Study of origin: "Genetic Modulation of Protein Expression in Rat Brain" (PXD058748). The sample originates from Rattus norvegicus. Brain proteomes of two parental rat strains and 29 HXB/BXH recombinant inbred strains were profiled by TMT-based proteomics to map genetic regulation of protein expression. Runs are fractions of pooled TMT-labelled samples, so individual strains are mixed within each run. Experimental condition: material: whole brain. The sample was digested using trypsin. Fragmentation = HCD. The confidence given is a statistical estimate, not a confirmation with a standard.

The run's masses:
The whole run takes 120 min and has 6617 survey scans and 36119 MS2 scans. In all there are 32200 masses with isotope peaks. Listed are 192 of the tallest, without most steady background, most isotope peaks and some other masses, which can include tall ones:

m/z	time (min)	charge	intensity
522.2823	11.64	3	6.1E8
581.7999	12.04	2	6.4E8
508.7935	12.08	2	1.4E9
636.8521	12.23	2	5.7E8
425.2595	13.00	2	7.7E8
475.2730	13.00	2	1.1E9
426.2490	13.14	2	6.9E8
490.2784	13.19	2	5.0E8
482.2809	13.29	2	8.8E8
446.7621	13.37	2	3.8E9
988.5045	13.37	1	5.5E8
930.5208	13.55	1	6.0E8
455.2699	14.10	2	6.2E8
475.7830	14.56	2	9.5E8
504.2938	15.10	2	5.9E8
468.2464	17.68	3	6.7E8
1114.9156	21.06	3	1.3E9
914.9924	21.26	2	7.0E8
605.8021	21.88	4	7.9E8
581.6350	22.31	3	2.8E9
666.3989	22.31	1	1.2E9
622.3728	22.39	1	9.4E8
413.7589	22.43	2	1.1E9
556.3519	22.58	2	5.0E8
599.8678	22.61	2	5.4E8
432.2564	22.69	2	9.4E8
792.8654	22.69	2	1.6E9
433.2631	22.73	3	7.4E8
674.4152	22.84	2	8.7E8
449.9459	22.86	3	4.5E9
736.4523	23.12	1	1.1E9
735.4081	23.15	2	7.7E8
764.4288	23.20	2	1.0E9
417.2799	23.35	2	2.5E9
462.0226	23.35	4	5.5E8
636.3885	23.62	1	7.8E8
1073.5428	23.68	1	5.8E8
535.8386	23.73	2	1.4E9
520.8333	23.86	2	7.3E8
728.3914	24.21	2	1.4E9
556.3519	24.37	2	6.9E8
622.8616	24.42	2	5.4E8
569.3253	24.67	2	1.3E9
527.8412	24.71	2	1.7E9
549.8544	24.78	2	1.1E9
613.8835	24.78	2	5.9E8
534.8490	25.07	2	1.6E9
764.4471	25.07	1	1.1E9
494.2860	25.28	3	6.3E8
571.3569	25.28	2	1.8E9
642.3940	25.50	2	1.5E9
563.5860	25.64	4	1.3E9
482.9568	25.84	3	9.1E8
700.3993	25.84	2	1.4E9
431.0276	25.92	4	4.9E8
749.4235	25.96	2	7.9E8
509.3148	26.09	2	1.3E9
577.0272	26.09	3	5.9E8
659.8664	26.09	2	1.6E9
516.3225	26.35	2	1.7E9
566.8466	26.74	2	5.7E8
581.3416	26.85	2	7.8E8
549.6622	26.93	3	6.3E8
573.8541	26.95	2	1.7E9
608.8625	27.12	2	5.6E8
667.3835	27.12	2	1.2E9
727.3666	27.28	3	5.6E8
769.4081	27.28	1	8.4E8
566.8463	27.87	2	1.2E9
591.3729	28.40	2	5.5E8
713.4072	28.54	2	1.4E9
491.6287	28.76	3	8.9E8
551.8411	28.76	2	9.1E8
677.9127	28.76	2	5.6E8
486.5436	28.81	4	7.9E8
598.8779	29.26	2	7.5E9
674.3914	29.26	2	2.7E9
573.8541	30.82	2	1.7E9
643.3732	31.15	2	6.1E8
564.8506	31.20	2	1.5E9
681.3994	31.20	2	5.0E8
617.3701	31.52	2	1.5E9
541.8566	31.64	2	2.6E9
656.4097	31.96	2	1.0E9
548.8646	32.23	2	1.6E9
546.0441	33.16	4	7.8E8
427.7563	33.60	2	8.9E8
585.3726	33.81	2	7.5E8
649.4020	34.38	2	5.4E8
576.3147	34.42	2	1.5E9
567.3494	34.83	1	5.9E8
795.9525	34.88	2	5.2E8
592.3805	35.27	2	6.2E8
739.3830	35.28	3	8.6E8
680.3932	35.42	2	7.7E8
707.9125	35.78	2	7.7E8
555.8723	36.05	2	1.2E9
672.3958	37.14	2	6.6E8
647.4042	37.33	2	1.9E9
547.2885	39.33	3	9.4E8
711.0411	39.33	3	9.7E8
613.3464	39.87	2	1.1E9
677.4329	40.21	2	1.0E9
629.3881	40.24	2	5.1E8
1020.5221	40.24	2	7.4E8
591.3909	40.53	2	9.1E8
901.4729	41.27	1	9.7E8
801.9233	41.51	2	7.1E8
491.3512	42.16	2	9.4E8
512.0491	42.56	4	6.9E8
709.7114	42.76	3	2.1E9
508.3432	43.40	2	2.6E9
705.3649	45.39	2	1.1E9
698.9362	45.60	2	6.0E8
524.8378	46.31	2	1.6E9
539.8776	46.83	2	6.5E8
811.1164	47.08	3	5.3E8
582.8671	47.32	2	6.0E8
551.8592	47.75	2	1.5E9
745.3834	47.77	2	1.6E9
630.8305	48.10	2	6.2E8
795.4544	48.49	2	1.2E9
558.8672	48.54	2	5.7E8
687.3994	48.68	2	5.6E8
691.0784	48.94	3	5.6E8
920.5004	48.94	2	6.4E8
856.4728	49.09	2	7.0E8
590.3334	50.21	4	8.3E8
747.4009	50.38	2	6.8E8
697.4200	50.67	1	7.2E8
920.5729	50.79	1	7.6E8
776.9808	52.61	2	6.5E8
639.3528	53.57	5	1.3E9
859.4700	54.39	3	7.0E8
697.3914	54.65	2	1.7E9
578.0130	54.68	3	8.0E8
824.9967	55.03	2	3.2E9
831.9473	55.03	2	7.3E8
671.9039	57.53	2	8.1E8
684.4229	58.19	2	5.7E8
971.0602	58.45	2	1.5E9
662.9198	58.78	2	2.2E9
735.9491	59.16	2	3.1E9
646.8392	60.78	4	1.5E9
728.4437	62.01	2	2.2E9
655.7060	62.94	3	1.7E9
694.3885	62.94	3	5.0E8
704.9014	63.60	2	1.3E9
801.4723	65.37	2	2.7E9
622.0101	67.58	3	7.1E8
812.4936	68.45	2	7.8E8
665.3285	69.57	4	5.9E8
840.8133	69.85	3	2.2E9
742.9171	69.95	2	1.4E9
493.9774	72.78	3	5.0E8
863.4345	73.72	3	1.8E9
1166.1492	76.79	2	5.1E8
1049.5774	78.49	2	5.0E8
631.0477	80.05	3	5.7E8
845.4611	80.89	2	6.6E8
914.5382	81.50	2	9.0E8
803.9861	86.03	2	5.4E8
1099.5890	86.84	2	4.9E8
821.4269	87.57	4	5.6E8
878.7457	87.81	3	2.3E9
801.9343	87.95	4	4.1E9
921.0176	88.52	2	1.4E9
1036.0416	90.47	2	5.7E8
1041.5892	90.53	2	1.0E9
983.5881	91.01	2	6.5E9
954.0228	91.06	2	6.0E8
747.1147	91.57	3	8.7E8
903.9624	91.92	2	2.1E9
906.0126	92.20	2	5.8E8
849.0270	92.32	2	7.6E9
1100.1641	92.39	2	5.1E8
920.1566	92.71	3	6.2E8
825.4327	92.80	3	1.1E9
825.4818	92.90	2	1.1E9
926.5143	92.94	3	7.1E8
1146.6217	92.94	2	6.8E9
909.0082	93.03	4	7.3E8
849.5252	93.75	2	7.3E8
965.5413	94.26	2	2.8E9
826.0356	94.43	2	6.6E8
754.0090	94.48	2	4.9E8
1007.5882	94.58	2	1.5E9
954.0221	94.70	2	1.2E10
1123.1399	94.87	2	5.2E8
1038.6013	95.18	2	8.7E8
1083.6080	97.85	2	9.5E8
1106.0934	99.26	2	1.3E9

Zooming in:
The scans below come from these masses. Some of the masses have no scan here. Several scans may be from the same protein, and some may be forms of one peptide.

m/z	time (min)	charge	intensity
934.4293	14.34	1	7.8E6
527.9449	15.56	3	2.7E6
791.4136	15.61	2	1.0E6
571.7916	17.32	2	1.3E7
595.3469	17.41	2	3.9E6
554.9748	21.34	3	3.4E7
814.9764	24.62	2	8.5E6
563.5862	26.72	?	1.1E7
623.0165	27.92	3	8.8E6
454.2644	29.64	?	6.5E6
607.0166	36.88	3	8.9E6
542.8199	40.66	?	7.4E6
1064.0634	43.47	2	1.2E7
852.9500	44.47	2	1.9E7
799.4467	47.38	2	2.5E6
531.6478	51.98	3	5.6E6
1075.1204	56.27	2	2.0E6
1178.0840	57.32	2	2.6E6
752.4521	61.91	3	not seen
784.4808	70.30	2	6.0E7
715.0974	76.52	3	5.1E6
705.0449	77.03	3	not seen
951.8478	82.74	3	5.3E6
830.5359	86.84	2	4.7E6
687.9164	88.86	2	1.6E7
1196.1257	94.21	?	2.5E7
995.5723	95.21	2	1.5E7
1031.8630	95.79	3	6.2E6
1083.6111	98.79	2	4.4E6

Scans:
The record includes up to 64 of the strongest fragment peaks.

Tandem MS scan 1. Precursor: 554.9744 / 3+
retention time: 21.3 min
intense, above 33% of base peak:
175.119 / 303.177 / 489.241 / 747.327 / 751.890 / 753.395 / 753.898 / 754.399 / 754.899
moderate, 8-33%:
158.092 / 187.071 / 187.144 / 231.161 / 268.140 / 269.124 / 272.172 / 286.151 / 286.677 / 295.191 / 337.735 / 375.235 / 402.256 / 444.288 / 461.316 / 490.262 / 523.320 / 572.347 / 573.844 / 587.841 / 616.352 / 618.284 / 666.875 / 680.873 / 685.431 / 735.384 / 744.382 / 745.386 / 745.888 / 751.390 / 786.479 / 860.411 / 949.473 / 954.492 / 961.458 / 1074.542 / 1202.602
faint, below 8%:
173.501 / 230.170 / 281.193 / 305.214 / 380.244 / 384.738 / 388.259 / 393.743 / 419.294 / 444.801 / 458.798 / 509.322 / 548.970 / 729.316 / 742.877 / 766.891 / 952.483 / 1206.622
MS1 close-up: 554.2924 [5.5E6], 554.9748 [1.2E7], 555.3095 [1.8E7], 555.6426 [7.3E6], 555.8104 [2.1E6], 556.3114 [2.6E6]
Peak labels: 175.119 is y1 +R, 303.177 is y2 +Q, 489.241 is y4 +GE, 618.284 is y5 +E, 747.327 is y6 +E, 860.411 is y7 +I, 961.458 is y8 +T, 1074.542 is y9 +I, 1202.602 is y10 +Q, 461.316 is b1 +[TMTpro]-R, 231.161 is b1++, 295.191 is b2++ +Q, 402.256 is b4++ +IT, 458.798 is b5++ +I, 523.320 is b6++ +E, 587.841 is b7++ +E, 616.352 is b8++ +G, 680.873 is b9++ +E, 158.092 is y1-NH3, 286.151 is y2-NH3, 729.316 is y6-H2O, 572.347 is b2-NH3, 286.677 is b2-NH3++, 685.431 is b3-NH3, 786.479 is b4-NH3, 393.743 is b4-NH3++, 548.970 is precursor-H2O+++, 187.071 is int(EG), 305.214 is intact tag
Top candidate: [TMTpro]-RQITIEEGEQR [99%]

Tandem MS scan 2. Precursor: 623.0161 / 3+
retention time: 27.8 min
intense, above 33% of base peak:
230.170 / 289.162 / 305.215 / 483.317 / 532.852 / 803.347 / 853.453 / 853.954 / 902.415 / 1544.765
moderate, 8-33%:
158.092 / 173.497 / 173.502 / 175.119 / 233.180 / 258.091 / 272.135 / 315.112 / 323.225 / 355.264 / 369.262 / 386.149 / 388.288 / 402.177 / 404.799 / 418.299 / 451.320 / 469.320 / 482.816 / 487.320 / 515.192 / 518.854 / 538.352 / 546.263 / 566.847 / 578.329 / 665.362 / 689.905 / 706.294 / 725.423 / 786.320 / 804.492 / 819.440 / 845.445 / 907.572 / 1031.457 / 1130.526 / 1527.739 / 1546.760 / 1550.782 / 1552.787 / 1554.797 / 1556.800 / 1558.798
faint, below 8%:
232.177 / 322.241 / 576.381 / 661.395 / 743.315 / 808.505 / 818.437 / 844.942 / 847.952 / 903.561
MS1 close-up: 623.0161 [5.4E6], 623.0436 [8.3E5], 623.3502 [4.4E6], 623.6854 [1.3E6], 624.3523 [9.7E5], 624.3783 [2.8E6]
Peak labels: 175.119 is y1 +R, 289.162 is y3 +GG, 546.263 is y6 +GAE, 706.294 is y7 +C[Carbamidomethyl], 803.347 is y8 +P, 402.177 is y8++, 902.415 is y9 +V, 1031.457 is y10 +E, 1130.526 is y11 +V, 369.262 is b1++ +[TMTpro]-K[TMTpro], 483.317 is b3++ +VE, 532.852 is b4++ +V, 661.395 is b6++ +PC[Carbamidomethyl], 689.905 is b7++ +G, 725.423 is b8++ +A, 158.092 is y1-NH3, 272.135 is y3-NH3, 786.320 is y8-NH3, 258.091 is int(PC[Carbamidomethyl]), 315.112 is int(PC[Carbamidomethyl]G), 386.149 is int(PC[Carbamidomethyl]GA), 515.192 is int(PC[Carbamidomethyl]GAE), 305.215 is intact tag
Top candidate: [TMTpro]-K[TMTpro]VEVPC[Carbamidomethyl]GAEGGR [99%]

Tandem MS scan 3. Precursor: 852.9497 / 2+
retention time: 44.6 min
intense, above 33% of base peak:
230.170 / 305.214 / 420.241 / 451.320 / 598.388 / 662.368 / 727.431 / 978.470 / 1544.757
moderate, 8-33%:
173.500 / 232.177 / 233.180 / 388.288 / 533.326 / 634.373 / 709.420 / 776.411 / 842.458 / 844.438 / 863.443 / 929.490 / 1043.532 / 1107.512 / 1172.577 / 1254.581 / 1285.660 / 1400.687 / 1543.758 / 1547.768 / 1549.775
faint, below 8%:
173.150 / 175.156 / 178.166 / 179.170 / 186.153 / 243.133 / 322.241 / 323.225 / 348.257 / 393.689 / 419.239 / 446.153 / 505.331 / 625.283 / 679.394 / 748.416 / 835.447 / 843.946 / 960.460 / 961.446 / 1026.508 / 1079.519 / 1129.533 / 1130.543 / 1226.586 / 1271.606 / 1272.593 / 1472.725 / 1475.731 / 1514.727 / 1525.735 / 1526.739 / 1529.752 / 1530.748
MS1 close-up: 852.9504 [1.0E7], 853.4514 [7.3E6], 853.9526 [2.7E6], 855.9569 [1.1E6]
Peak labels: 451.320 is y1 +K[TMTpro], 598.388 is y2 +F, 727.431 is y3 +E, 842.458 is y4 +D, 929.490 is y5 +S, 1043.532 is y6 +N, 1172.577 is y7 +E, 1285.660 is y8 +L, 420.241 is b1 +[TMTpro]-D, 533.326 is b2 +L, 662.368 is b3 +E, 776.411 is b4 +N, 863.443 is b5 +S, 978.470 is b6 +D, 1107.512 is b7 +E, 1254.581 is b8 +F, 709.420 is y3-H2O, 1026.508 is y6-NH3, 960.460 is b6-H2O, 961.446 is b6-NH3, 505.331 is a2, 634.373 is a3, 748.416 is a4, 835.447 is a5, 1079.519 is a7, 1226.586 is a8, 843.946 is precursor-H2O++, 844.438 is precursor-NH3++, 243.133 is int(LE), 446.153 is int(ENSD), 305.214 is intact tag
Top candidate: [TMTpro]-DLENSDEFK[TMTpro] [99%]

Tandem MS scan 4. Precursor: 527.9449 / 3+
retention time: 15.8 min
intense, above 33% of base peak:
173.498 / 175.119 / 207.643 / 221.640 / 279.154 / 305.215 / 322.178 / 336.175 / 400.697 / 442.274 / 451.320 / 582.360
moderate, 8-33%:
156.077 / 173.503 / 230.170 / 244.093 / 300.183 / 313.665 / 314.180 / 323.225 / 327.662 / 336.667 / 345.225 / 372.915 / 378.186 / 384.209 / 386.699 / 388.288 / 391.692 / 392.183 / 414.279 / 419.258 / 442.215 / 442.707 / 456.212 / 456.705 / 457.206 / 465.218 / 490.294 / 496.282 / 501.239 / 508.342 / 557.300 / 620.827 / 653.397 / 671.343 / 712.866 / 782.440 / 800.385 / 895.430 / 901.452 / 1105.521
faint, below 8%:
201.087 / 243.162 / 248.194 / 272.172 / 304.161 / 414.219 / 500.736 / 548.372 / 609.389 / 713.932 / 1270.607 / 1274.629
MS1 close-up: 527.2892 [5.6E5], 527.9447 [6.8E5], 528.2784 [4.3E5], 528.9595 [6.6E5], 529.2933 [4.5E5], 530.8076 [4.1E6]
Peak labels: 451.320 is y1 +K[TMTpro], 582.360 is y2 +M, 653.397 is y3 +A, 782.440 is y4 +E, 442.274 is b1 +[TMTpro]-H, 221.640 is b1++, 557.300 is b2 +D, 279.154 is b2++, 671.343 is b3 +N, 336.175 is b3++, 800.385 is b4 +E, 400.697 is b4++, 465.218 is b5++ +E, 500.736 is b6++ +A, 327.662 is b3-NH3++, 391.692 is b4-H2O++, 392.183 is b4-NH3++, 456.212 is b5-H2O++, 456.705 is b5-NH3++, 414.279 is a1, 201.087 is int(EA), 244.093 is int(NE), 305.215 is intact tag, 457.206 is b5-NH3++ iso1
Top candidate: [TMTpro]-HDNEEAMK[TMTpro] [99%]

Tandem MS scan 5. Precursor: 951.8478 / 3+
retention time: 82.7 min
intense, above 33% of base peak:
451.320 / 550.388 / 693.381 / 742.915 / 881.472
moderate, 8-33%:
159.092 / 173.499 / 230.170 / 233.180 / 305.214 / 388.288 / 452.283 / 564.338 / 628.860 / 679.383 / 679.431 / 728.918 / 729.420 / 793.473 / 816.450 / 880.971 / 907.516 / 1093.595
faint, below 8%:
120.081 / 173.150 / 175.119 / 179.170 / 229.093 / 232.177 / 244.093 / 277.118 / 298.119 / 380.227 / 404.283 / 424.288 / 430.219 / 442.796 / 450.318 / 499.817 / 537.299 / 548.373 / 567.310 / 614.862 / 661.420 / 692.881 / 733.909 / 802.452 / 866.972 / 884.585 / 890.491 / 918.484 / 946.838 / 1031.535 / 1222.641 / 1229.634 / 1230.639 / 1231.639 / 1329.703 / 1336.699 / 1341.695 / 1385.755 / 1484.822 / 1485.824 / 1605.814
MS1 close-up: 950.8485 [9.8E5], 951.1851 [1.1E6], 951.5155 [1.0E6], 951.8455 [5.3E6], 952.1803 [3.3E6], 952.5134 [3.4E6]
Peak labels: 451.320 is y1 +K[TMTpro], 550.388 is y2 +V, 679.431 is y3 +E, 793.473 is y4 +N, 907.516 is y5 +N, 1093.595 is y6 +W, 1222.641 is y7 +E, 452.283 is b1 +[TMTpro]-F, 884.585 is b2 +K[TMTpro], 442.796 is b2++, 499.817 is b3++ +N, 564.338 is b4++ +E, 628.860 is b5++ +E, 1385.755 is b6 +E, 693.381 is b6++, 1484.822 is b7 +V, 742.915 is b7++, 816.450 is b8++ +F, 880.971 is b9++ +E, 661.420 is y3-H2O, 890.491 is y5-NH3, 733.909 is b7-H2O++, 424.288 is a1, 229.093 is int(NN), 244.093 is int(NE), 277.118 is int(FE), 120.081 is Imm-F, 159.092 is Imm-W, 305.214 is intact tag, 881.472 is b9++ iso1, 1485.824 is b7 iso1
Top candidate: [TMTpro]-FK[TMTpro]NEEEVFEWNNEVK[TMTpro] [99%]

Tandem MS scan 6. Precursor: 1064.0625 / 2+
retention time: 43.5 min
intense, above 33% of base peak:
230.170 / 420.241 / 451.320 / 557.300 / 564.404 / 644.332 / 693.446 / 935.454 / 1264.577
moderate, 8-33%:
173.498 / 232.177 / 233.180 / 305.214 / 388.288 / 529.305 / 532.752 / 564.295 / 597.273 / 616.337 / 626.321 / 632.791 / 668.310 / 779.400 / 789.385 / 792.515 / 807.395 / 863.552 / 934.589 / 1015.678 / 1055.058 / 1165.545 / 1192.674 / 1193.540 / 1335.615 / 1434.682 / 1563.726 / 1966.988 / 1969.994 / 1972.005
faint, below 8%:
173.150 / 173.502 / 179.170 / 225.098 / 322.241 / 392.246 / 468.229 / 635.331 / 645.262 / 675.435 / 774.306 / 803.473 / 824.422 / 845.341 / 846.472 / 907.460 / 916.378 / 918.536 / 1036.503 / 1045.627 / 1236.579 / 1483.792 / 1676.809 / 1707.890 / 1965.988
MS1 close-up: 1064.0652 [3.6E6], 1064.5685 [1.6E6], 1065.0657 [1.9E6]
Peak labels: 451.320 is y1 +K[TMTpro], 564.404 is y2 +L, 693.446 is y3 +E, 792.515 is y4 +V, 863.552 is y5 +A, 934.589 is y6 +A, 1192.674 is y8 +EE, 1483.792 is y10 +YQ, 1707.890 is y12 +HS, 420.241 is b1 +[TMTpro]-D, 557.300 is b2 +H, 644.332 is b3 +S, 807.395 is b4 +Y, 935.454 is b5 +Q, 532.752 is b6++ +E, 1193.540 is b7 +E, 597.273 is b7++, 1264.577 is b8 +A, 632.791 is b8++, 1335.615 is b9 +A, 668.310 is b9++, 1434.682 is b10 +V, 1563.726 is b11 +E, 1676.809 is b12 +L, 675.435 is y3-H2O, 1045.627 is y7-H2O, 626.321 is b3-H2O, 789.385 is b4-H2O, 392.246 is a1, 529.305 is a2, 616.337 is a3, 779.400 is a4, 907.460 is a5, 1165.545 is a7, 1236.579 is a8, 1055.058 is precursor-H2O++, 225.098 is int(HS), 305.214 is intact tag
Top candidate: [TMTpro]-DHSYQEEAAVELK[TMTpro] [99%]

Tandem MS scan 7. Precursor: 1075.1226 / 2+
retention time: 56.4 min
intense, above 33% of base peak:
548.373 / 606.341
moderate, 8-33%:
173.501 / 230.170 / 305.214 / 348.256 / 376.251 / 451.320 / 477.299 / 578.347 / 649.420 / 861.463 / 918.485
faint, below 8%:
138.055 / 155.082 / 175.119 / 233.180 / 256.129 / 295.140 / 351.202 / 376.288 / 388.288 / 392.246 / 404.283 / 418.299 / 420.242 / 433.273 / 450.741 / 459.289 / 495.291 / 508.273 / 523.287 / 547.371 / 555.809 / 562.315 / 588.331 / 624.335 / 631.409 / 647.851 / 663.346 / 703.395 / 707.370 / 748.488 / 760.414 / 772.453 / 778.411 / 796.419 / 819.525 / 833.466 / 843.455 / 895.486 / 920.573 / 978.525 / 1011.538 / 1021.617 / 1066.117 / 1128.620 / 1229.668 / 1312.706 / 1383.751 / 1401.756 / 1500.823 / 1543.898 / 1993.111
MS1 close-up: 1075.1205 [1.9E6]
Peak labels: 451.320 is y1 +K[TMTpro], 548.373 is y2 +P, 649.420 is y3 +T, 748.488 is y4 +V, 819.525 is y5 +A, 920.573 is y6 +T, 1021.617 is y7 +T, 1543.898 is y13, 772.453 is y13++, 376.251 is b1 +[TMTpro]-A, 477.299 is b2 +T, 606.341 is b3 +E, 703.395 is b4 +P, 760.414 is b5 +G, 861.463 is b6 +T, 918.485 is b7 +G, 1128.620 is b9 +PL, 1229.668 is b10 +T, 1401.756 is b12 +TA, 1500.823 is b13 +V, 631.409 is y3-H2O, 459.289 is b2-H2O, 588.331 is b3-H2O, 843.455 is b6-H2O, 1312.706 is b11-H2O, 1383.751 is b12-H2O, 348.256 is a1, 578.347 is a3, 833.466 is a6, 1066.117 is precursor-H2O++, 155.082 is int(PG), 256.129 is int(PGT), 523.287 is int(PGTGPL), 305.214 is intact tag
Top candidate: [TMTpro]-ATEPGTGPLTTAVTPK[TMTpro] [99%]

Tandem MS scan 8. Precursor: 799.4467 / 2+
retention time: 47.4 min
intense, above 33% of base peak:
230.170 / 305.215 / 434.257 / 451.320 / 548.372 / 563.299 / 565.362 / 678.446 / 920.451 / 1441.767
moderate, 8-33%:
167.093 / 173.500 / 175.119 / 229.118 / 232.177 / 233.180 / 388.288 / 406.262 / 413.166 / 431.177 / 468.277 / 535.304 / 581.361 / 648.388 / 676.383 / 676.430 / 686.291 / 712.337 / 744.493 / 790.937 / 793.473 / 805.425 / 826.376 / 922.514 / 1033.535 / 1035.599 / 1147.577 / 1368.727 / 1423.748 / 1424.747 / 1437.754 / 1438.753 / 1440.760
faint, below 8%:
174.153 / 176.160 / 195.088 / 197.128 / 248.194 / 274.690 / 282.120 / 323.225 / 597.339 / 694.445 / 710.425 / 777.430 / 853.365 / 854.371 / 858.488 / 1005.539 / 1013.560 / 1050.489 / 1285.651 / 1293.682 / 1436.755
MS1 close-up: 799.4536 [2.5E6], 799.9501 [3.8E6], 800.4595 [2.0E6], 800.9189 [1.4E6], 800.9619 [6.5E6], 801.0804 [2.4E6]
Peak labels: 451.320 is y1 +K[TMTpro], 565.362 is y2 +N, 678.446 is y3 +L, 793.473 is y4 +D, 922.514 is y5 +E, 1035.599 is y6 +L, 434.257 is b1 +[TMTpro]-E, 563.299 is b2 +E, 676.383 is b3 +L, 805.425 is b4 +E, 920.451 is b5 +D, 1033.535 is b6 +L, 1147.577 is b7 +N, 406.262 is a1, 535.304 is a2, 648.388 is a3, 777.430 is a4, 1005.539 is a6, 790.937 is precursor-NH3++, 229.118 is int(DL), 305.215 is intact tag
Top candidate: [TMTpro]-EELEDLNK[TMTpro] [99%]

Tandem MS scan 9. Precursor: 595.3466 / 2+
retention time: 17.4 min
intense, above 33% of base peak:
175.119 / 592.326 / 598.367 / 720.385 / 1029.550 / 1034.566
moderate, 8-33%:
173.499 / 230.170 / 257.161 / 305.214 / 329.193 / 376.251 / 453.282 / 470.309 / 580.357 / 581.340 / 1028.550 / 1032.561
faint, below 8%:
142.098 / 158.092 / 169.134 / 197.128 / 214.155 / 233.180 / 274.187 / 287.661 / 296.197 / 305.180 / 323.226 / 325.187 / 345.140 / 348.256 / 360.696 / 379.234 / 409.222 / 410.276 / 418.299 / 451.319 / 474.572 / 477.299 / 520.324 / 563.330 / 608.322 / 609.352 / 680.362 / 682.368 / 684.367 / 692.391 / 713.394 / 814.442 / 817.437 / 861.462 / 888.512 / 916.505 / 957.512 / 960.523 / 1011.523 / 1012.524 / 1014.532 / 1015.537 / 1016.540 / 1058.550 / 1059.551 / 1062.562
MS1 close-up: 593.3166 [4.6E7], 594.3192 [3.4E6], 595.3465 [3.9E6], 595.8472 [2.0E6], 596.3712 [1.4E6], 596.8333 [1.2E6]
Peak labels: 175.119 is y1 +R, 274.187 is y2 +V, 470.309 is y4 +PV, 598.367 is y5 +Q, 713.394 is y6 +D, 814.442 is y7 +T, 376.251 is b1 +[TMTpro]-A, 477.299 is b2 +T, 592.326 is b3 +D, 720.385 is b4 +Q, 817.437 is b5 +P, 916.505 is b6 +V, 158.092 is y1-NH3, 257.161 is y2-NH3, 453.282 is y4-NH3, 581.340 is y5-NH3, 348.256 is a1, 692.391 is a4, 888.512 is a6, 169.134 is int(PV-CO), 197.128 is int(PV), 296.197 is int(PVV), 325.187 is int(QPV), 345.140 is int(TDQ), 305.214 is intact tag
Top candidate: [TMTpro]-ATDQPVVR [99%]

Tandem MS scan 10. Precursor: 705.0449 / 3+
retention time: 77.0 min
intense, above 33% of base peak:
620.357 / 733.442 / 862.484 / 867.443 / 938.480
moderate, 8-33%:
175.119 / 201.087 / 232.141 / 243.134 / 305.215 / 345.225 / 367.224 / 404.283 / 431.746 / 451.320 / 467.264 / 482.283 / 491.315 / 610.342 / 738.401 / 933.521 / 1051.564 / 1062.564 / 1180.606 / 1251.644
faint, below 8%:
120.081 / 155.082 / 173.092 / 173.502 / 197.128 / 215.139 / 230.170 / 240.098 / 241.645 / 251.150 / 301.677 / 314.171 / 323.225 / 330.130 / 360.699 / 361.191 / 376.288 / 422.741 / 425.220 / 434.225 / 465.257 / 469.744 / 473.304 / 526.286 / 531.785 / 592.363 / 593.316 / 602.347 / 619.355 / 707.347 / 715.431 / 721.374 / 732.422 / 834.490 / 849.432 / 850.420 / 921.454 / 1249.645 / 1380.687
Peak labels: 175.119 is y1 +R, 232.141 is y2 +G, 345.225 is y3 +L, 482.283 is y4 +H, 241.645 is y4++, 610.342 is y5 +Q, 738.401 is y6 +Q, 867.443 is y7 +E, 434.225 is y7++, 938.480 is y8 +A, 469.744 is y8++, 1051.564 is y9 +L, 526.286 is y9++, 1180.606 is y10 +E, 1251.644 is y11 +A, 1380.687 is y12 +E, 404.283 is b1 +[TMTpro]-V, 491.315 is b2 +S, 620.357 is b3 +E, 733.442 is b4 +L, 862.484 is b5 +E, 933.521 is b6 +A, 1062.564 is b7 +E, 465.257 is y4-NH3, 593.316 is y5-NH3, 721.374 is y6-NH3, 361.191 is y6-NH3++, 849.432 is y7-H2O, 850.420 is y7-NH3, 425.220 is y7-H2O++, 921.454 is y8-NH3, 473.304 is b2-H2O, 602.347 is b3-H2O, 715.431 is b4-H2O, 376.288 is a1, 592.363 is a3, 834.490 is a5, 173.092 is int(EA-CO), 201.087 is int(EA), 215.139 is int(EL-CO), 243.134 is int(EL), 251.150 is int(HL), 314.171 is int(LEA), 330.130 is int(EAE), 305.215 is intact tag
Top candidate: [TMTpro]-VSELEAELAEQQHLGR [99%]

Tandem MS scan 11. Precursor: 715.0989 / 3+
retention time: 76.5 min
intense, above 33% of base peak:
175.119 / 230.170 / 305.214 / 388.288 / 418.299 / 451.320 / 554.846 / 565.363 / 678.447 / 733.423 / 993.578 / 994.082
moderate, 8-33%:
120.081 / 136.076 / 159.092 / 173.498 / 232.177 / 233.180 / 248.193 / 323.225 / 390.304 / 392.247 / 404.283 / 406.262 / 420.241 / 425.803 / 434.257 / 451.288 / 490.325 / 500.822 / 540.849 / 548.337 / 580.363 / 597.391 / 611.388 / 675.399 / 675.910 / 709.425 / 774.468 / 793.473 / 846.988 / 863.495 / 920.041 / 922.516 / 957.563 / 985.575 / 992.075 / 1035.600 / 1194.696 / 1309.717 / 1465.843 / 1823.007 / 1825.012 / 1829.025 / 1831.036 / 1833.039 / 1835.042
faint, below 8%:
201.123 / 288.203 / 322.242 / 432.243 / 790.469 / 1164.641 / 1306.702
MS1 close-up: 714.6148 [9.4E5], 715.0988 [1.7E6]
Relative to scan 8, this peptide measures about 545.40 Da heavier. Shared peaks include scan 8's y1, y2, y3, y4, y5 and y6. Moved by the same mass: that scan's b5 to 1465.843 (b7 here).
Peak labels: 451.320 is y1 +K[TMTpro], 565.363 is y2 +N, 678.447 is y3 +L, 793.473 is y4 +D, 922.516 is y5 +E, 1035.600 is y6 +L, 1164.641 is y7 +E, 863.495 is y9++ +K[TMTpro]E, 418.299 is b1 +[TMTpro]-I, 425.803 is b2++ +K[TMTpro], 490.325 is b3++ +E, 554.846 is b4++ +E, 611.388 is b5++ +L, 675.910 is b6++ +E, 1465.843 is b7 +D, 733.423 is b7++, 846.988 is b9++ +LN, 548.337 is y2-NH3, 390.304 is a1, 709.425 is precursor-NH3+++, 305.214 is intact tag
Top candidate: [TMTpro]-IK[TMTpro]EELEDLNK[TMTpro] [99%]

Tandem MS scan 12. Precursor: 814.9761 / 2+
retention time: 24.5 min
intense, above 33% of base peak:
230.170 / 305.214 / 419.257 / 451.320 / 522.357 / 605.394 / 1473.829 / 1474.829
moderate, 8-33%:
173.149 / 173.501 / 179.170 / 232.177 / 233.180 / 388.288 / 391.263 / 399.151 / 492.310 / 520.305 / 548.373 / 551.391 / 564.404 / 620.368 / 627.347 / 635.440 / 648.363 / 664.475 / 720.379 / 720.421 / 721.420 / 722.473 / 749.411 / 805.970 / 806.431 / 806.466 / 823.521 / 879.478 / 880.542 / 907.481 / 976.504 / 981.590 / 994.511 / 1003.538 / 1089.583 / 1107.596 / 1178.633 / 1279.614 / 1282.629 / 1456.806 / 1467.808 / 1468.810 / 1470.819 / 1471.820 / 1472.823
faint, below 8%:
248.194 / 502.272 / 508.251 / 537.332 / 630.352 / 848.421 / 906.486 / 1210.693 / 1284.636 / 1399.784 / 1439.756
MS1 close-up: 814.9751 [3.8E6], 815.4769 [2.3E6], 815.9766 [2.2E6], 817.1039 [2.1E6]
Peak labels: 451.320 is y1 +K[TMTpro], 522.357 is y2 +A, 635.440 is y3 +L, 722.473 is y4 +S, 823.521 is y5 +T, 880.542 is y6 +G, 981.590 is y7 +T, 1210.693 is y9 +TQ, 419.257 is b1 +[TMTpro]-N, 520.305 is b2 +T, 648.363 is b3 +Q, 749.411 is b4 +T, 806.431 is b5 +G, 907.481 is b6 +T, 994.511 is b7 +S, 1107.596 is b8 +L, 1178.633 is b9 +A, 630.352 is b3-H2O, 976.504 is b7-H2O, 1089.583 is b8-H2O, 391.263 is a1, 492.310 is a2, 620.368 is a3, 721.420 is a4, 805.970 is precursor-H2O++, 806.466 is precursor-NH3++, 305.214 is intact tag
Top candidate: [TMTpro]-NTQTGTSLAK[TMTpro] [99%]

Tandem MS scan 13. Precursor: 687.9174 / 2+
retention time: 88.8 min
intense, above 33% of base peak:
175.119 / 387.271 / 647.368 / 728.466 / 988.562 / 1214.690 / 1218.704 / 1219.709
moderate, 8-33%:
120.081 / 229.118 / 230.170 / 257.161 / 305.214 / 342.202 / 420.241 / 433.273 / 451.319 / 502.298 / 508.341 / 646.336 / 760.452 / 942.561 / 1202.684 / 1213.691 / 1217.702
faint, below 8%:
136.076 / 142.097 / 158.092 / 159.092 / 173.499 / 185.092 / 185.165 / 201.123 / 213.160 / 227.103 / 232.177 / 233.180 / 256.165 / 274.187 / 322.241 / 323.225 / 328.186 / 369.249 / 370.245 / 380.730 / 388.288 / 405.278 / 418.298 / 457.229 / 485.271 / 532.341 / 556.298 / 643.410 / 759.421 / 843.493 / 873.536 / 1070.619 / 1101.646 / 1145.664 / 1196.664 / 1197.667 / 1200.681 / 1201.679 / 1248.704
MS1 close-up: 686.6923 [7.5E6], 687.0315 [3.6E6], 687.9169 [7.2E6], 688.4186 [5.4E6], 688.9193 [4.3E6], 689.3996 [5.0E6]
Peak labels: 175.119 is y1 +R, 274.187 is y2 +V, 387.271 is y3 +L, 502.298 is y4 +D, 728.466 is y6 +LI, 843.493 is y7 +D, 942.561 is y8 +V, 433.273 is b1 +[TMTpro]-Q, 532.341 is b2 +V, 647.368 is b3 +D, 760.452 is b4 +L, 873.536 is b5 +I, 988.562 is b6 +D, 1101.646 is b7 +L, 158.092 is y1-NH3, 257.161 is y2-NH3, 370.245 is y3-NH3, 485.271 is y4-NH3, 405.278 is a1, 185.165 is int(LV-CO), 201.123 is int(DL-CO), 213.160 is int(LV), 229.118 is int(DL), 328.186 is int(VDL), 342.202 is int(DLI), 457.229 is int(DLID), 305.214 is intact tag
Top candidate: [TMTpro]-QVDLIDLVR [99%]

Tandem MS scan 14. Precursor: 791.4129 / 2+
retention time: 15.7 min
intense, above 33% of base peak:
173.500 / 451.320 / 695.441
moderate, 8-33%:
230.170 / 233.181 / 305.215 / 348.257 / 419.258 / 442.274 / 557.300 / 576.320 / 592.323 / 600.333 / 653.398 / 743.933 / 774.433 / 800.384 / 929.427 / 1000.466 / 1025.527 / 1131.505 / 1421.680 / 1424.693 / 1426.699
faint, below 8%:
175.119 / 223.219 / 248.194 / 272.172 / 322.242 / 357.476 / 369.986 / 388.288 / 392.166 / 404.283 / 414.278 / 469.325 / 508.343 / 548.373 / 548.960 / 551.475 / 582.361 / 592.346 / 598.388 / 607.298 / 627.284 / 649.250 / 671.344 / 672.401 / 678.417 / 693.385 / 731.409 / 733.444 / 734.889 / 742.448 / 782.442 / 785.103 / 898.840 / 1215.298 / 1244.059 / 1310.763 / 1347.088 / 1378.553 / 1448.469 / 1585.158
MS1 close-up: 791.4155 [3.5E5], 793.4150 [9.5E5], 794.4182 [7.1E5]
Same neutral mass as scan 4, in a different charge state and at about the same time. Recurring here: scan 4's b1, b2, b3, b4, y1, y2, y3 and y4.
Peak labels: 451.320 is y1 +K[TMTpro], 582.361 is y2 +M, 653.398 is y3 +A, 782.442 is y4 +E, 1025.527 is y6 +NE, 442.274 is b1 +[TMTpro]-H, 557.300 is b2 +D, 671.344 is b3 +N, 800.384 is b4 +E, 929.427 is b5 +E, 1000.466 is b6 +A, 1131.505 is b7 +M, 414.278 is a1, 305.215 is intact tag
Top candidate: [TMTpro]-HDNEEAMK[TMTpro] [99%]

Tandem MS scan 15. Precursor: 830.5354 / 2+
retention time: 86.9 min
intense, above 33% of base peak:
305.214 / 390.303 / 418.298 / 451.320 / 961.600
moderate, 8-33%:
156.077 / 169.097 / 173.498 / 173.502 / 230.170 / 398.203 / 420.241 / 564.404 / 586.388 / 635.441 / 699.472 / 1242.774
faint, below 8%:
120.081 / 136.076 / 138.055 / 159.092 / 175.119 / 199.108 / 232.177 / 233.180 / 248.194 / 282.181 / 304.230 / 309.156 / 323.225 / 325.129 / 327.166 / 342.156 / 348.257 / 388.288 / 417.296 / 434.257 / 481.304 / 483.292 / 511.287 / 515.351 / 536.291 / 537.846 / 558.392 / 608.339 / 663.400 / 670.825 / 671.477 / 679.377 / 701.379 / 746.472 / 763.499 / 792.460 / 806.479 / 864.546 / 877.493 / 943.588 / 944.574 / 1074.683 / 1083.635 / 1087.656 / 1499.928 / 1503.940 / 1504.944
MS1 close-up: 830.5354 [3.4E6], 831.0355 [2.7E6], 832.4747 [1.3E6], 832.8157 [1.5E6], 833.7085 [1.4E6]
Peak labels: 451.320 is y1 +K[TMTpro], 564.404 is y2 +L, 635.441 is y3 +A, 763.499 is y4 +Q, 864.546 is y5 +T, 961.600 is y6 +P, 481.304 is y6++, 1074.683 is y7 +L, 537.846 is y7++, 1242.774 is y9 +PA, 418.298 is b1 +[TMTpro]-L, 515.351 is b2 +P, 586.388 is b3 +A, 699.472 is b4 +L, 746.472 is y4-NH3, 943.588 is y6-H2O, 944.574 is y6-NH3, 390.303 is a1, 558.392 is a3, 671.477 is a4, 169.097 is int(PA), 199.108 is int(PT), 282.181 is int(PAL), 309.156 is int(PTQ-H2O), 327.166 is int(PTQ), 398.203 is int(PTQA), 511.287 is int(PTQAL), 608.339 is int(PALPTQ), 305.214 is intact tag
Top candidate: [TMTpro]-LPALPTQALK[TMTpro] [99%]

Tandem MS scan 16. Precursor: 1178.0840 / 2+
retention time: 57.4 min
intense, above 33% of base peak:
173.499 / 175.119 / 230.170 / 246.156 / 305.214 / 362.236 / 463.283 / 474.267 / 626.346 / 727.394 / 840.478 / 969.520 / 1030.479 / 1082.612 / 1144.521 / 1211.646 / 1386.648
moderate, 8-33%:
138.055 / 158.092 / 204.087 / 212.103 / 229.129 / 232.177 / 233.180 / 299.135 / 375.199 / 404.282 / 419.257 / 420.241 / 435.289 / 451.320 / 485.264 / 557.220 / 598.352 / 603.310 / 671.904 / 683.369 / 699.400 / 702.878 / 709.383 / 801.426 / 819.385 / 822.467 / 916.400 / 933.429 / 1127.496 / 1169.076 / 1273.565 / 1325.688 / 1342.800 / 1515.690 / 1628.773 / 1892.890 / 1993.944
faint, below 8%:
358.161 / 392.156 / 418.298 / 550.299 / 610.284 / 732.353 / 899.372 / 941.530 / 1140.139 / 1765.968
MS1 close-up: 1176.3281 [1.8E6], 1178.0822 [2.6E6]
Peak labels: 175.119 is y1 +R, 246.156 is y2 +A, 375.199 is y3 +E, 474.267 is y4 +V, 603.310 is y5 +E, 732.353 is y6 +E, 819.385 is y7 +S, 933.429 is y8 +N, 1030.479 is y9 +P, 1144.521 is y10 +N, 1273.565 is y11 +E, 1386.648 is y12 +L, 1515.690 is y13 +E, 1628.773 is y14 +I, 1892.890 is y16 +YT, 1993.944 is y17 +T, 362.236 is b1 +[TMTpro]-G, 463.283 is b2 +T, 626.346 is b3 +Y, 727.394 is b4 +T, 840.478 is b5 +I, 969.520 is b6 +E, 1082.612 is b7 +L, 1211.646 is b8 +E, 1325.688 is b9 +N, 158.092 is y1-NH3, 229.129 is y2-NH3, 916.400 is y8-NH3, 1127.496 is y10-NH3, 709.383 is b4-H2O, 822.467 is b5-H2O, 435.289 is a2, 598.352 is a3, 699.400 is a4, 941.530 is a6, 1169.076 is precursor-H2O++, 212.103 is int(NP), 299.135 is int(PNS), 358.161 is int(EEV), 485.264 is int(IELE), 557.220 is int(PNSEE), 305.214 is intact tag
Top candidate: [TMTpro]-GTYTIELENPNSEEVEAR [99%]

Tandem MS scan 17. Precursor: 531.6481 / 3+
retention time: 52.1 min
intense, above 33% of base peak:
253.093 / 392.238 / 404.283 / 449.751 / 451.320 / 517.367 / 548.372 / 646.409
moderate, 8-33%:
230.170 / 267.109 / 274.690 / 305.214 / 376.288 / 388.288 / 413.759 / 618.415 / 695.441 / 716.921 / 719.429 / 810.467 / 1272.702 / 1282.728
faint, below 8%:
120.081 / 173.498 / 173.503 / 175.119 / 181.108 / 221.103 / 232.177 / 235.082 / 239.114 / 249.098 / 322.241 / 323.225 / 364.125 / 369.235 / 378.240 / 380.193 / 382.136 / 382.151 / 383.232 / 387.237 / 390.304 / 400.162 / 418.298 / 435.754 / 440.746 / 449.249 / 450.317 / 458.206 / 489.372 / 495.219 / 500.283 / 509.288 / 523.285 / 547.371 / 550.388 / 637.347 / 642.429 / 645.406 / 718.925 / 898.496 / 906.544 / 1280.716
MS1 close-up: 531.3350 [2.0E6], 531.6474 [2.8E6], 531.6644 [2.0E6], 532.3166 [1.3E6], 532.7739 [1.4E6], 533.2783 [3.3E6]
Peak labels: 451.320 is y1 +K[TMTpro], 548.372 is y2 +P, 274.690 is y2++, 695.441 is y3 +F, 810.467 is y4 +D, 404.283 is b1 +[TMTpro]-V, 517.367 is b2 +L, 646.409 is b3 +E, 392.238 is b4++ +H, 898.496 is b5 +D, 449.751 is b5++, 523.285 is b6++ +F, 383.232 is b4-H2O++, 440.746 is b5-H2O++, 376.288 is a1, 489.372 is a2, 618.415 is a3, 239.114 is int(EH-CO), 249.098 is int(EH-H2O), 253.093 is int(HD), 267.109 is int(EH), 364.125 is int(EHD-H2O), 380.193 is int(LEH), 382.136 is int(EHD), 400.162 is int(HDF), 495.219 is int(LEHD), 120.081 is Imm-F, 305.214 is intact tag
Top candidate: [TMTpro]-VLEHDFPK[TMTpro] [99%]

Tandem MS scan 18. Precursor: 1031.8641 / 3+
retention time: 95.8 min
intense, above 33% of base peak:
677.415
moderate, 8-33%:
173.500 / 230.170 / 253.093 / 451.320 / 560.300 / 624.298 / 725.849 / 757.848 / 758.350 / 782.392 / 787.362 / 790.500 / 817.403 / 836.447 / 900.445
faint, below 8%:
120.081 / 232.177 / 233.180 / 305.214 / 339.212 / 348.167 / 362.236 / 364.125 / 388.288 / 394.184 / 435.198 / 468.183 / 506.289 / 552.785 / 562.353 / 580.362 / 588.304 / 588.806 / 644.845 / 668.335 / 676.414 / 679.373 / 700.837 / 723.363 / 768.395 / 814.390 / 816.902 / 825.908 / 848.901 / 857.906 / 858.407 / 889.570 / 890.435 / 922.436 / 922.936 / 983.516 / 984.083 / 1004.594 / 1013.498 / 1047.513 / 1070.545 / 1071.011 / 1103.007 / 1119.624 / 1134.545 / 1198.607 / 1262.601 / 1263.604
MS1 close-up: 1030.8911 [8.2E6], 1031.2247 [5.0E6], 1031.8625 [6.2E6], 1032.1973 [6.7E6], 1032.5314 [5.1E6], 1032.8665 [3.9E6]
Peak labels: 451.320 is y1 +K[TMTpro], 580.362 is y2 +E, 677.415 is y3 +P, 339.212 is y3++, 790.500 is y4 +I, 889.570 is y5 +V, 1004.594 is y6 +D, 1119.624 is y7 +D, 362.236 is b1 +[TMTpro]-G, 624.298 is b3 +M[Oxidation]D, 787.362 is b4 +Y, 900.445 is b5 +L, 1047.513 is b6 +F, 1134.545 is b7 +S, 1262.601 is b8 +Q, 757.848 is b10++ +HD, 814.390 is b11++ +L, 857.906 is b12++ +S, 1103.007 is b16++, 562.353 is y2-H2O, 560.300 is b3-CH4SO, 723.363 is b4-CH4SO, 836.447 is b5-CH4SO, 983.516 is b6-CH4SO, 1070.545 is b7-CH4SO, 1198.607 is b8-CH4SO, 848.901 is b12-H2O++, 922.436 is b13-H2O++, 922.936 is b13-NH3++, 253.093 is int(HD), 468.183 is int(SQHD), 120.081 is Imm-F, 305.214 is intact tag, 758.350 is b10++ iso1, 858.407 is b12++ iso1, 1263.604 is b8 iso1
Top candidate: [TMTpro]-GM[Oxidation]DYLFSQHDLSFLDDVIPEK[TMTpro] [99%]

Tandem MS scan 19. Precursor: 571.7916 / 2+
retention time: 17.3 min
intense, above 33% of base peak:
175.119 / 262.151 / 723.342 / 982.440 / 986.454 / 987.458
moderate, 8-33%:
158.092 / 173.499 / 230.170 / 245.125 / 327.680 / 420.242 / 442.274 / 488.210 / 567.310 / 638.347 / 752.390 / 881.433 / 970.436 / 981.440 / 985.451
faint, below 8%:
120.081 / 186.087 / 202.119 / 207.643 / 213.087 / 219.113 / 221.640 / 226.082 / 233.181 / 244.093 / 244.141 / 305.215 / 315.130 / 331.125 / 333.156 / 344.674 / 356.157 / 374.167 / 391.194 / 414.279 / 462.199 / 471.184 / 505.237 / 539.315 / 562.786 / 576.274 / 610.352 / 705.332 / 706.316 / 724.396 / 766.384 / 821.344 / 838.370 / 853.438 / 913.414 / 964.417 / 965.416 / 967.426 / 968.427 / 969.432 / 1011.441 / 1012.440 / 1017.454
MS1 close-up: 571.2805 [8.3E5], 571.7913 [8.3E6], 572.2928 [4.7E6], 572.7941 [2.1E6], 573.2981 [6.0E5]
Peak labels: 175.119 is y1 +R, 262.151 is y2 +S, 391.194 is y3 +E, 505.237 is y4 +N, 576.274 is y5 +A, 723.342 is y6 +F, 420.242 is b1 +[TMTpro]-D, 567.310 is b2 +F, 638.347 is b3 +A, 752.390 is b4 +N, 881.433 is b5 +E, 158.092 is y1-NH3, 244.141 is y2-H2O, 245.125 is y2-NH3, 374.167 is y3-NH3, 488.210 is y4-NH3, 705.332 is y6-H2O, 706.316 is y6-NH3, 539.315 is a2, 610.352 is a3, 724.396 is a4, 853.438 is a5, 562.786 is precursor-H2O++, 186.087 is int(AN), 219.113 is int(FA), 226.082 is int(NE-H2O), 244.093 is int(NE), 315.130 is int(ANE), 331.125 is int(NES), 333.156 is int(FAN), 462.199 is int(FANE), 120.081 is Imm-F, 305.215 is intact tag
Top candidate: [TMTpro]-DFANESR [99%]

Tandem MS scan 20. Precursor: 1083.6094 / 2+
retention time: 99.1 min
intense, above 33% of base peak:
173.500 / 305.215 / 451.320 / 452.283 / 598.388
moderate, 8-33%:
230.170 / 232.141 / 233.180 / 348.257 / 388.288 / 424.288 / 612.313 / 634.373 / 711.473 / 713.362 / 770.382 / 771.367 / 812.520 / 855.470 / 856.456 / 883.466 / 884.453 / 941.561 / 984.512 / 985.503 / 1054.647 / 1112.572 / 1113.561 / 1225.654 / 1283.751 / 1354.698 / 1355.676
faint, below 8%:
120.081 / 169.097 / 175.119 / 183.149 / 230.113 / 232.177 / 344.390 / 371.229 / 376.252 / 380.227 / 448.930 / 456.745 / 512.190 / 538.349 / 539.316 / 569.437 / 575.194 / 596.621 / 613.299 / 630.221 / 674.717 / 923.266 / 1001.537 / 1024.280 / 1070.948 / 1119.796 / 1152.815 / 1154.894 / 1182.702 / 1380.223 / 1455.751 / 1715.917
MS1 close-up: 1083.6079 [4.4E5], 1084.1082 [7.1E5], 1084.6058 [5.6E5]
Peak labels: 451.320 is y1 +K[TMTpro], 598.388 is y2 +F, 711.473 is y3 +L, 812.520 is y4 +T, 941.561 is y5 +E, 1054.647 is y6 +I, 1182.702 is y7 +Q, 1283.751 is y8 +T, 452.283 is b1 +[TMTpro]-F, 612.313 is b2 +C[Carbamidomethyl], 713.362 is b3 +T, 770.382 is b4 +G, 883.466 is b5 +L, 984.512 is b6 +T, 1112.572 is b7 +Q, 1225.654 is b8 +I, 1354.698 is b9 +E, 1455.751 is b10 +T, 424.288 is a1, 855.470 is a5, 230.113 is int(TQ), 120.081 is Imm-F, 305.215 is intact tag
Top candidate: [TMTpro]-FC[Carbamidomethyl]TGLTQIETLFK[TMTpro] [99%]

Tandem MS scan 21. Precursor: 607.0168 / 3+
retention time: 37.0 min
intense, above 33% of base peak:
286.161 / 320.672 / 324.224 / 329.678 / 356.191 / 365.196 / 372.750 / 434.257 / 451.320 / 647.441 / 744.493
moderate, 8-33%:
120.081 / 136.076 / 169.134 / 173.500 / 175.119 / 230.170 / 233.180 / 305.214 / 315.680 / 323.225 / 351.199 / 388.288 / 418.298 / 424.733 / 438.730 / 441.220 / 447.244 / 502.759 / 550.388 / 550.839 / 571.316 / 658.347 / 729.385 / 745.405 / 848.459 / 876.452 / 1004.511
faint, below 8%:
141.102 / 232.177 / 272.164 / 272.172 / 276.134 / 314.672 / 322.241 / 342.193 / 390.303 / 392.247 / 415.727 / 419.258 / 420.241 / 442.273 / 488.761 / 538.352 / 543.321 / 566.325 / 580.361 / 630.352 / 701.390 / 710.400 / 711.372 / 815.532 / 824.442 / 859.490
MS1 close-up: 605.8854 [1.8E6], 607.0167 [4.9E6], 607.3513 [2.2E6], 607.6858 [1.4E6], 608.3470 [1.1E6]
Peak labels: 451.320 is y1 +K[TMTpro], 550.388 is y2 +V, 647.441 is y3 +P, 324.224 is y3++, 744.493 is y4 +P, 372.750 is y4++, 815.532 is y5 +A, 434.257 is b1 +[TMTpro]-E, 571.316 is b2 +H, 286.161 is b2++, 658.347 is b3 +S, 329.678 is b3++, 729.385 is b4 +A, 365.196 is b4++, 876.452 is b5 +F, 438.730 is b5++, 1004.511 is b6 +Q, 502.759 is b6++, 320.672 is b3-H2O++, 711.372 is b4-H2O, 356.191 is b4-H2O++, 543.321 is a2, 630.352 is a3, 701.390 is a4, 848.459 is a5, 276.134 is int(FQ), 120.081 is Imm-F, 305.214 is intact tag
Top candidate: [TMTpro]-EHSAFQAPPVK[TMTpro] [99%]

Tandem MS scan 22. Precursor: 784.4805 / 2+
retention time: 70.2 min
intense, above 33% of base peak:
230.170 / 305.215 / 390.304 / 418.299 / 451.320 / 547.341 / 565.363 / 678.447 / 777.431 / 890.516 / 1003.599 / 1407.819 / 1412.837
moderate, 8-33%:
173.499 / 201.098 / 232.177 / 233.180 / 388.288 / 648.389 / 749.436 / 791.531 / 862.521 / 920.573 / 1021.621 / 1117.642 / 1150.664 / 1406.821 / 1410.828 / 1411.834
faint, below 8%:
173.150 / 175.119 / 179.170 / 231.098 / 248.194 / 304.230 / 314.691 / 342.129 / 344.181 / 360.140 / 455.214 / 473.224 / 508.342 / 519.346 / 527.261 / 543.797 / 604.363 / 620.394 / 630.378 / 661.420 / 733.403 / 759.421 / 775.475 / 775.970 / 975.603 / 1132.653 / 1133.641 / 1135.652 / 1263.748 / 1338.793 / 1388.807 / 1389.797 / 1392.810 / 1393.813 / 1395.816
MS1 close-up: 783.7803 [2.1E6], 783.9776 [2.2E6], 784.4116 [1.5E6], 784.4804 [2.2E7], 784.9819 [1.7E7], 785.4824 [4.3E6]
Peak labels: 451.320 is y1 +K[TMTpro], 565.363 is y2 +N, 678.447 is y3 +L, 791.531 is y4 +I, 920.573 is y5 +E, 1021.621 is y6 +T, 1150.664 is y7 +E, 418.299 is b1 +[TMTpro]-L, 547.341 is b2 +E, 648.389 is b3 +T, 777.431 is b4 +E, 890.516 is b5 +I, 1003.599 is b6 +L, 1117.642 is b7 +N, 661.420 is y3-NH3, 1132.653 is y7-H2O, 1133.641 is y7-NH3, 630.378 is b3-H2O, 759.421 is b4-H2O, 390.304 is a1, 519.346 is a2, 620.394 is a3, 749.436 is a4, 862.521 is a5, 975.603 is a6, 775.475 is precursor-H2O++, 775.970 is precursor-NH3++, 231.098 is int(ET), 342.129 is int(ETE-H2O), 344.181 is int(TEI), 360.140 is int(ETE), 473.224 is int(ETEI), 305.215 is intact tag
Top candidate: [TMTpro]-LETEILNK[TMTpro] [99%]

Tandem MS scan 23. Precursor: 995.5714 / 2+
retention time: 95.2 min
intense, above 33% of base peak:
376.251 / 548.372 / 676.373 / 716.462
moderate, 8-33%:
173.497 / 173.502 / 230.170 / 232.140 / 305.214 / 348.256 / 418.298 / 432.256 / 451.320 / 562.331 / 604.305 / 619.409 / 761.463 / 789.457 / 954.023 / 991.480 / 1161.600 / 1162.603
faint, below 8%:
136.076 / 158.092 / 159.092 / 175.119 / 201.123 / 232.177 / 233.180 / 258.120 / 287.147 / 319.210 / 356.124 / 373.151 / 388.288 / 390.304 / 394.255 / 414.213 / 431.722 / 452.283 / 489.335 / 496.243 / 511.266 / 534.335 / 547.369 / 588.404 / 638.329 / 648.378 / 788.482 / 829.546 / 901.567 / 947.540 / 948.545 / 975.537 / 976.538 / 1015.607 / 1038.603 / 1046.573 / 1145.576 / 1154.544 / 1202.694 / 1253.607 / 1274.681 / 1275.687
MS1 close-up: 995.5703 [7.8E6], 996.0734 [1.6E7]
Peak labels: 451.320 is y1 +K[TMTpro], 548.372 is y2 +P, 619.409 is y3 +A, 716.462 is y4 +P, 829.546 is y5 +I, 1015.607 is y7 +AD, 376.251 is b1 +[TMTpro]-A, 562.331 is b2 +W, 676.373 is b3 +N, 789.457 is b4 +I, 975.537 is b5 +W, 1046.573 is b6 +A, 1161.600 is b7 +D, 1274.681 is b8 +I, 348.256 is a1, 534.335 is a2, 648.378 is a3, 761.463 is a4, 947.540 is a5, 373.151 is int(WAD), 414.213 is int(WNI), 159.092 is Imm-W, 305.214 is intact tag, 948.545 is a5 iso1, 976.538 is b5 iso1
Top candidate: [TMTpro]-AWNIWADIPAPK[TMTpro] [99%]

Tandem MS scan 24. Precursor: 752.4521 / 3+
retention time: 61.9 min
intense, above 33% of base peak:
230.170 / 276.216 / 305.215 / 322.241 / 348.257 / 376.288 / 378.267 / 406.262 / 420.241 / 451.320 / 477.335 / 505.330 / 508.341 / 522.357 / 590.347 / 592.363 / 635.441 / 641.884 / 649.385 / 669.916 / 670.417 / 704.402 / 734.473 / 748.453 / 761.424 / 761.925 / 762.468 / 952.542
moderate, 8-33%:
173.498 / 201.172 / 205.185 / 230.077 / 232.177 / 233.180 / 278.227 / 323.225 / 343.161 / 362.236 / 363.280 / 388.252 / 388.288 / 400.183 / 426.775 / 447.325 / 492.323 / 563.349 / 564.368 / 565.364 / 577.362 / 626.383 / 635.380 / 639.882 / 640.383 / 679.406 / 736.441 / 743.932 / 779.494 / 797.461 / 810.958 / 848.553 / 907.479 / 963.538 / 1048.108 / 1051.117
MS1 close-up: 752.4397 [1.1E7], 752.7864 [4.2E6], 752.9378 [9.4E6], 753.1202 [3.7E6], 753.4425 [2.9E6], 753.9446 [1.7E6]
Peak labels: 451.320 is y1 +K[TMTpro], 522.357 is y2 +A, 635.441 is y3 +L, 848.553 is y5 +NV, 420.241 is b1 +[TMTpro]-D, 426.775 is b2++ +K[TMTpro], 590.347 is b5++ +PTE, 639.882 is b6++ +V, 704.402 is b7++ +E, 761.424 is b8++ +N, 810.958 is b9++ +V, 505.330 is y2-NH3, 343.161 is int(VEN), 305.215 is intact tag, 640.383 is b6++ iso1, 761.925 is b8++ iso1
Top candidate: [TMTpro]-DK[TMTpro]PTEVENVLAK[TMTpro] [99%]

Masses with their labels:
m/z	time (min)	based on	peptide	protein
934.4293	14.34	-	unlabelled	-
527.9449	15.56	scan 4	[TMTpro]-HDNEEAMK[TMTpro]	Pfkfb2 (or a close relative)
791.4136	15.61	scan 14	[TMTpro]-HDNEEAMK[TMTpro]	Pfkfb2 (or a close relative)
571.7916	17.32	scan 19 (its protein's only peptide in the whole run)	[TMTpro]-DFANESR	Trap1 (rests on one peptide)
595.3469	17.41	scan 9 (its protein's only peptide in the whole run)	[TMTpro]-ATDQPVVR	Rims1 (rests on one peptide)
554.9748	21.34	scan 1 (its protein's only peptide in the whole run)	[TMTpro]-RQITIEEGEQR	Rab6b (rests on one peptide)
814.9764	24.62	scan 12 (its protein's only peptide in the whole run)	[TMTpro]-NTQTGTSLAK[TMTpro]	Trmt10c (rests on one peptide)
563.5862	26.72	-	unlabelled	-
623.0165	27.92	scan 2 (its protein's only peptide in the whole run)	[TMTpro]-K[TMTpro]VEVPC[Carbamidomethyl]GAEGGR	Ccdc177 (rests on one peptide)
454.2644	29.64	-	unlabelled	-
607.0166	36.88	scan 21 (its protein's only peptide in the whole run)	[TMTpro]-EHSAFQAPPVK[TMTpro]	Tram1 (rests on one peptide)
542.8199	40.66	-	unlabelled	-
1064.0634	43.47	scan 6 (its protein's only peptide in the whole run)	[TMTpro]-DHSYQEEAAVELK[TMTpro]	Mog (rests on one peptide)
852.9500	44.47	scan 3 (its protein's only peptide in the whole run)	[TMTpro]-DLENSDEFK[TMTpro]	Brinp1 (rests on one peptide)
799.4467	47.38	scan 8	[TMTpro]-EELEDLNK[TMTpro]	Stx2
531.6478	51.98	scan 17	[TMTpro]-VLEHDFPK[TMTpro]	Frmd4a
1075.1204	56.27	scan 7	[TMTpro]-ATEPGTGPLTTAVTPK[TMTpro]	Sez6l2
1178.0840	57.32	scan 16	[TMTpro]-GTYTIELENPNSEEVEAR	Cep170
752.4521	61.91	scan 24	[TMTpro]-DK[TMTpro]PTEVENVLAK[TMTpro]	Pfkfb2
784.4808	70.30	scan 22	[TMTpro]-LETEILNK[TMTpro]	Wdr44
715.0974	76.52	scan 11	[TMTpro]-IK[TMTpro]EELEDLNK[TMTpro]	Stx2
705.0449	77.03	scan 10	[TMTpro]-VSELEAELAEQQHLGR	Hip1
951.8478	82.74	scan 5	[TMTpro]-FK[TMTpro]NEEEVFEWNNEVK[TMTpro]	Aldh7a1
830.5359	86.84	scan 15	[TMTpro]-LPALPTQALK[TMTpro]	Frmd4a
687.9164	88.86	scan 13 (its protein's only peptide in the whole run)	[TMTpro]-QVDLIDLVR	Gtf3c4 (rests on one peptide)
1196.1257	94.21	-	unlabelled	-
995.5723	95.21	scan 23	[TMTpro]-AWNIWADIPAPK[TMTpro]	Aldh7a1
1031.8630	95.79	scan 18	[TMTpro]-GM[Oxidation]DYLFSQHDLSFLDDVIPEK[TMTpro]	Slc4a4
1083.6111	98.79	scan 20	[TMTpro]-FC[Carbamidomethyl]TGLTQIETLFK[TMTpro]	Ckb

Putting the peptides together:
- Scans 4, 14 and 24: 2 peptides of Isoform 4 of 6-phosphofructo-2-kinase/fructose-2,6-bisphosphatase 2 (Pfkfb2, Q9JJH5-4). These scans cover residues 96-103 and 450-461 of its 474 residues. 1 of the peptides could also come from a close relative.
- Scans 5 and 23: 2 peptides of Alpha-aminoadipic semialdehyde dehydrogenase (Aldh7a1, Q64057). These scans cover residues 98-109 and 438-452 of its 539 residues.
- Scans 8 and 11: 2 peptides of Syntaxin-2 (Stx2, P50279). These scans cover residues 72-81 of its 290 residues.
- Scans 15 and 17: 2 peptides of FERM domain containing 4A (Frmd4a, A0A8I6AR03). These scans cover residues 114-121 and 199-208 of its 1079 residues.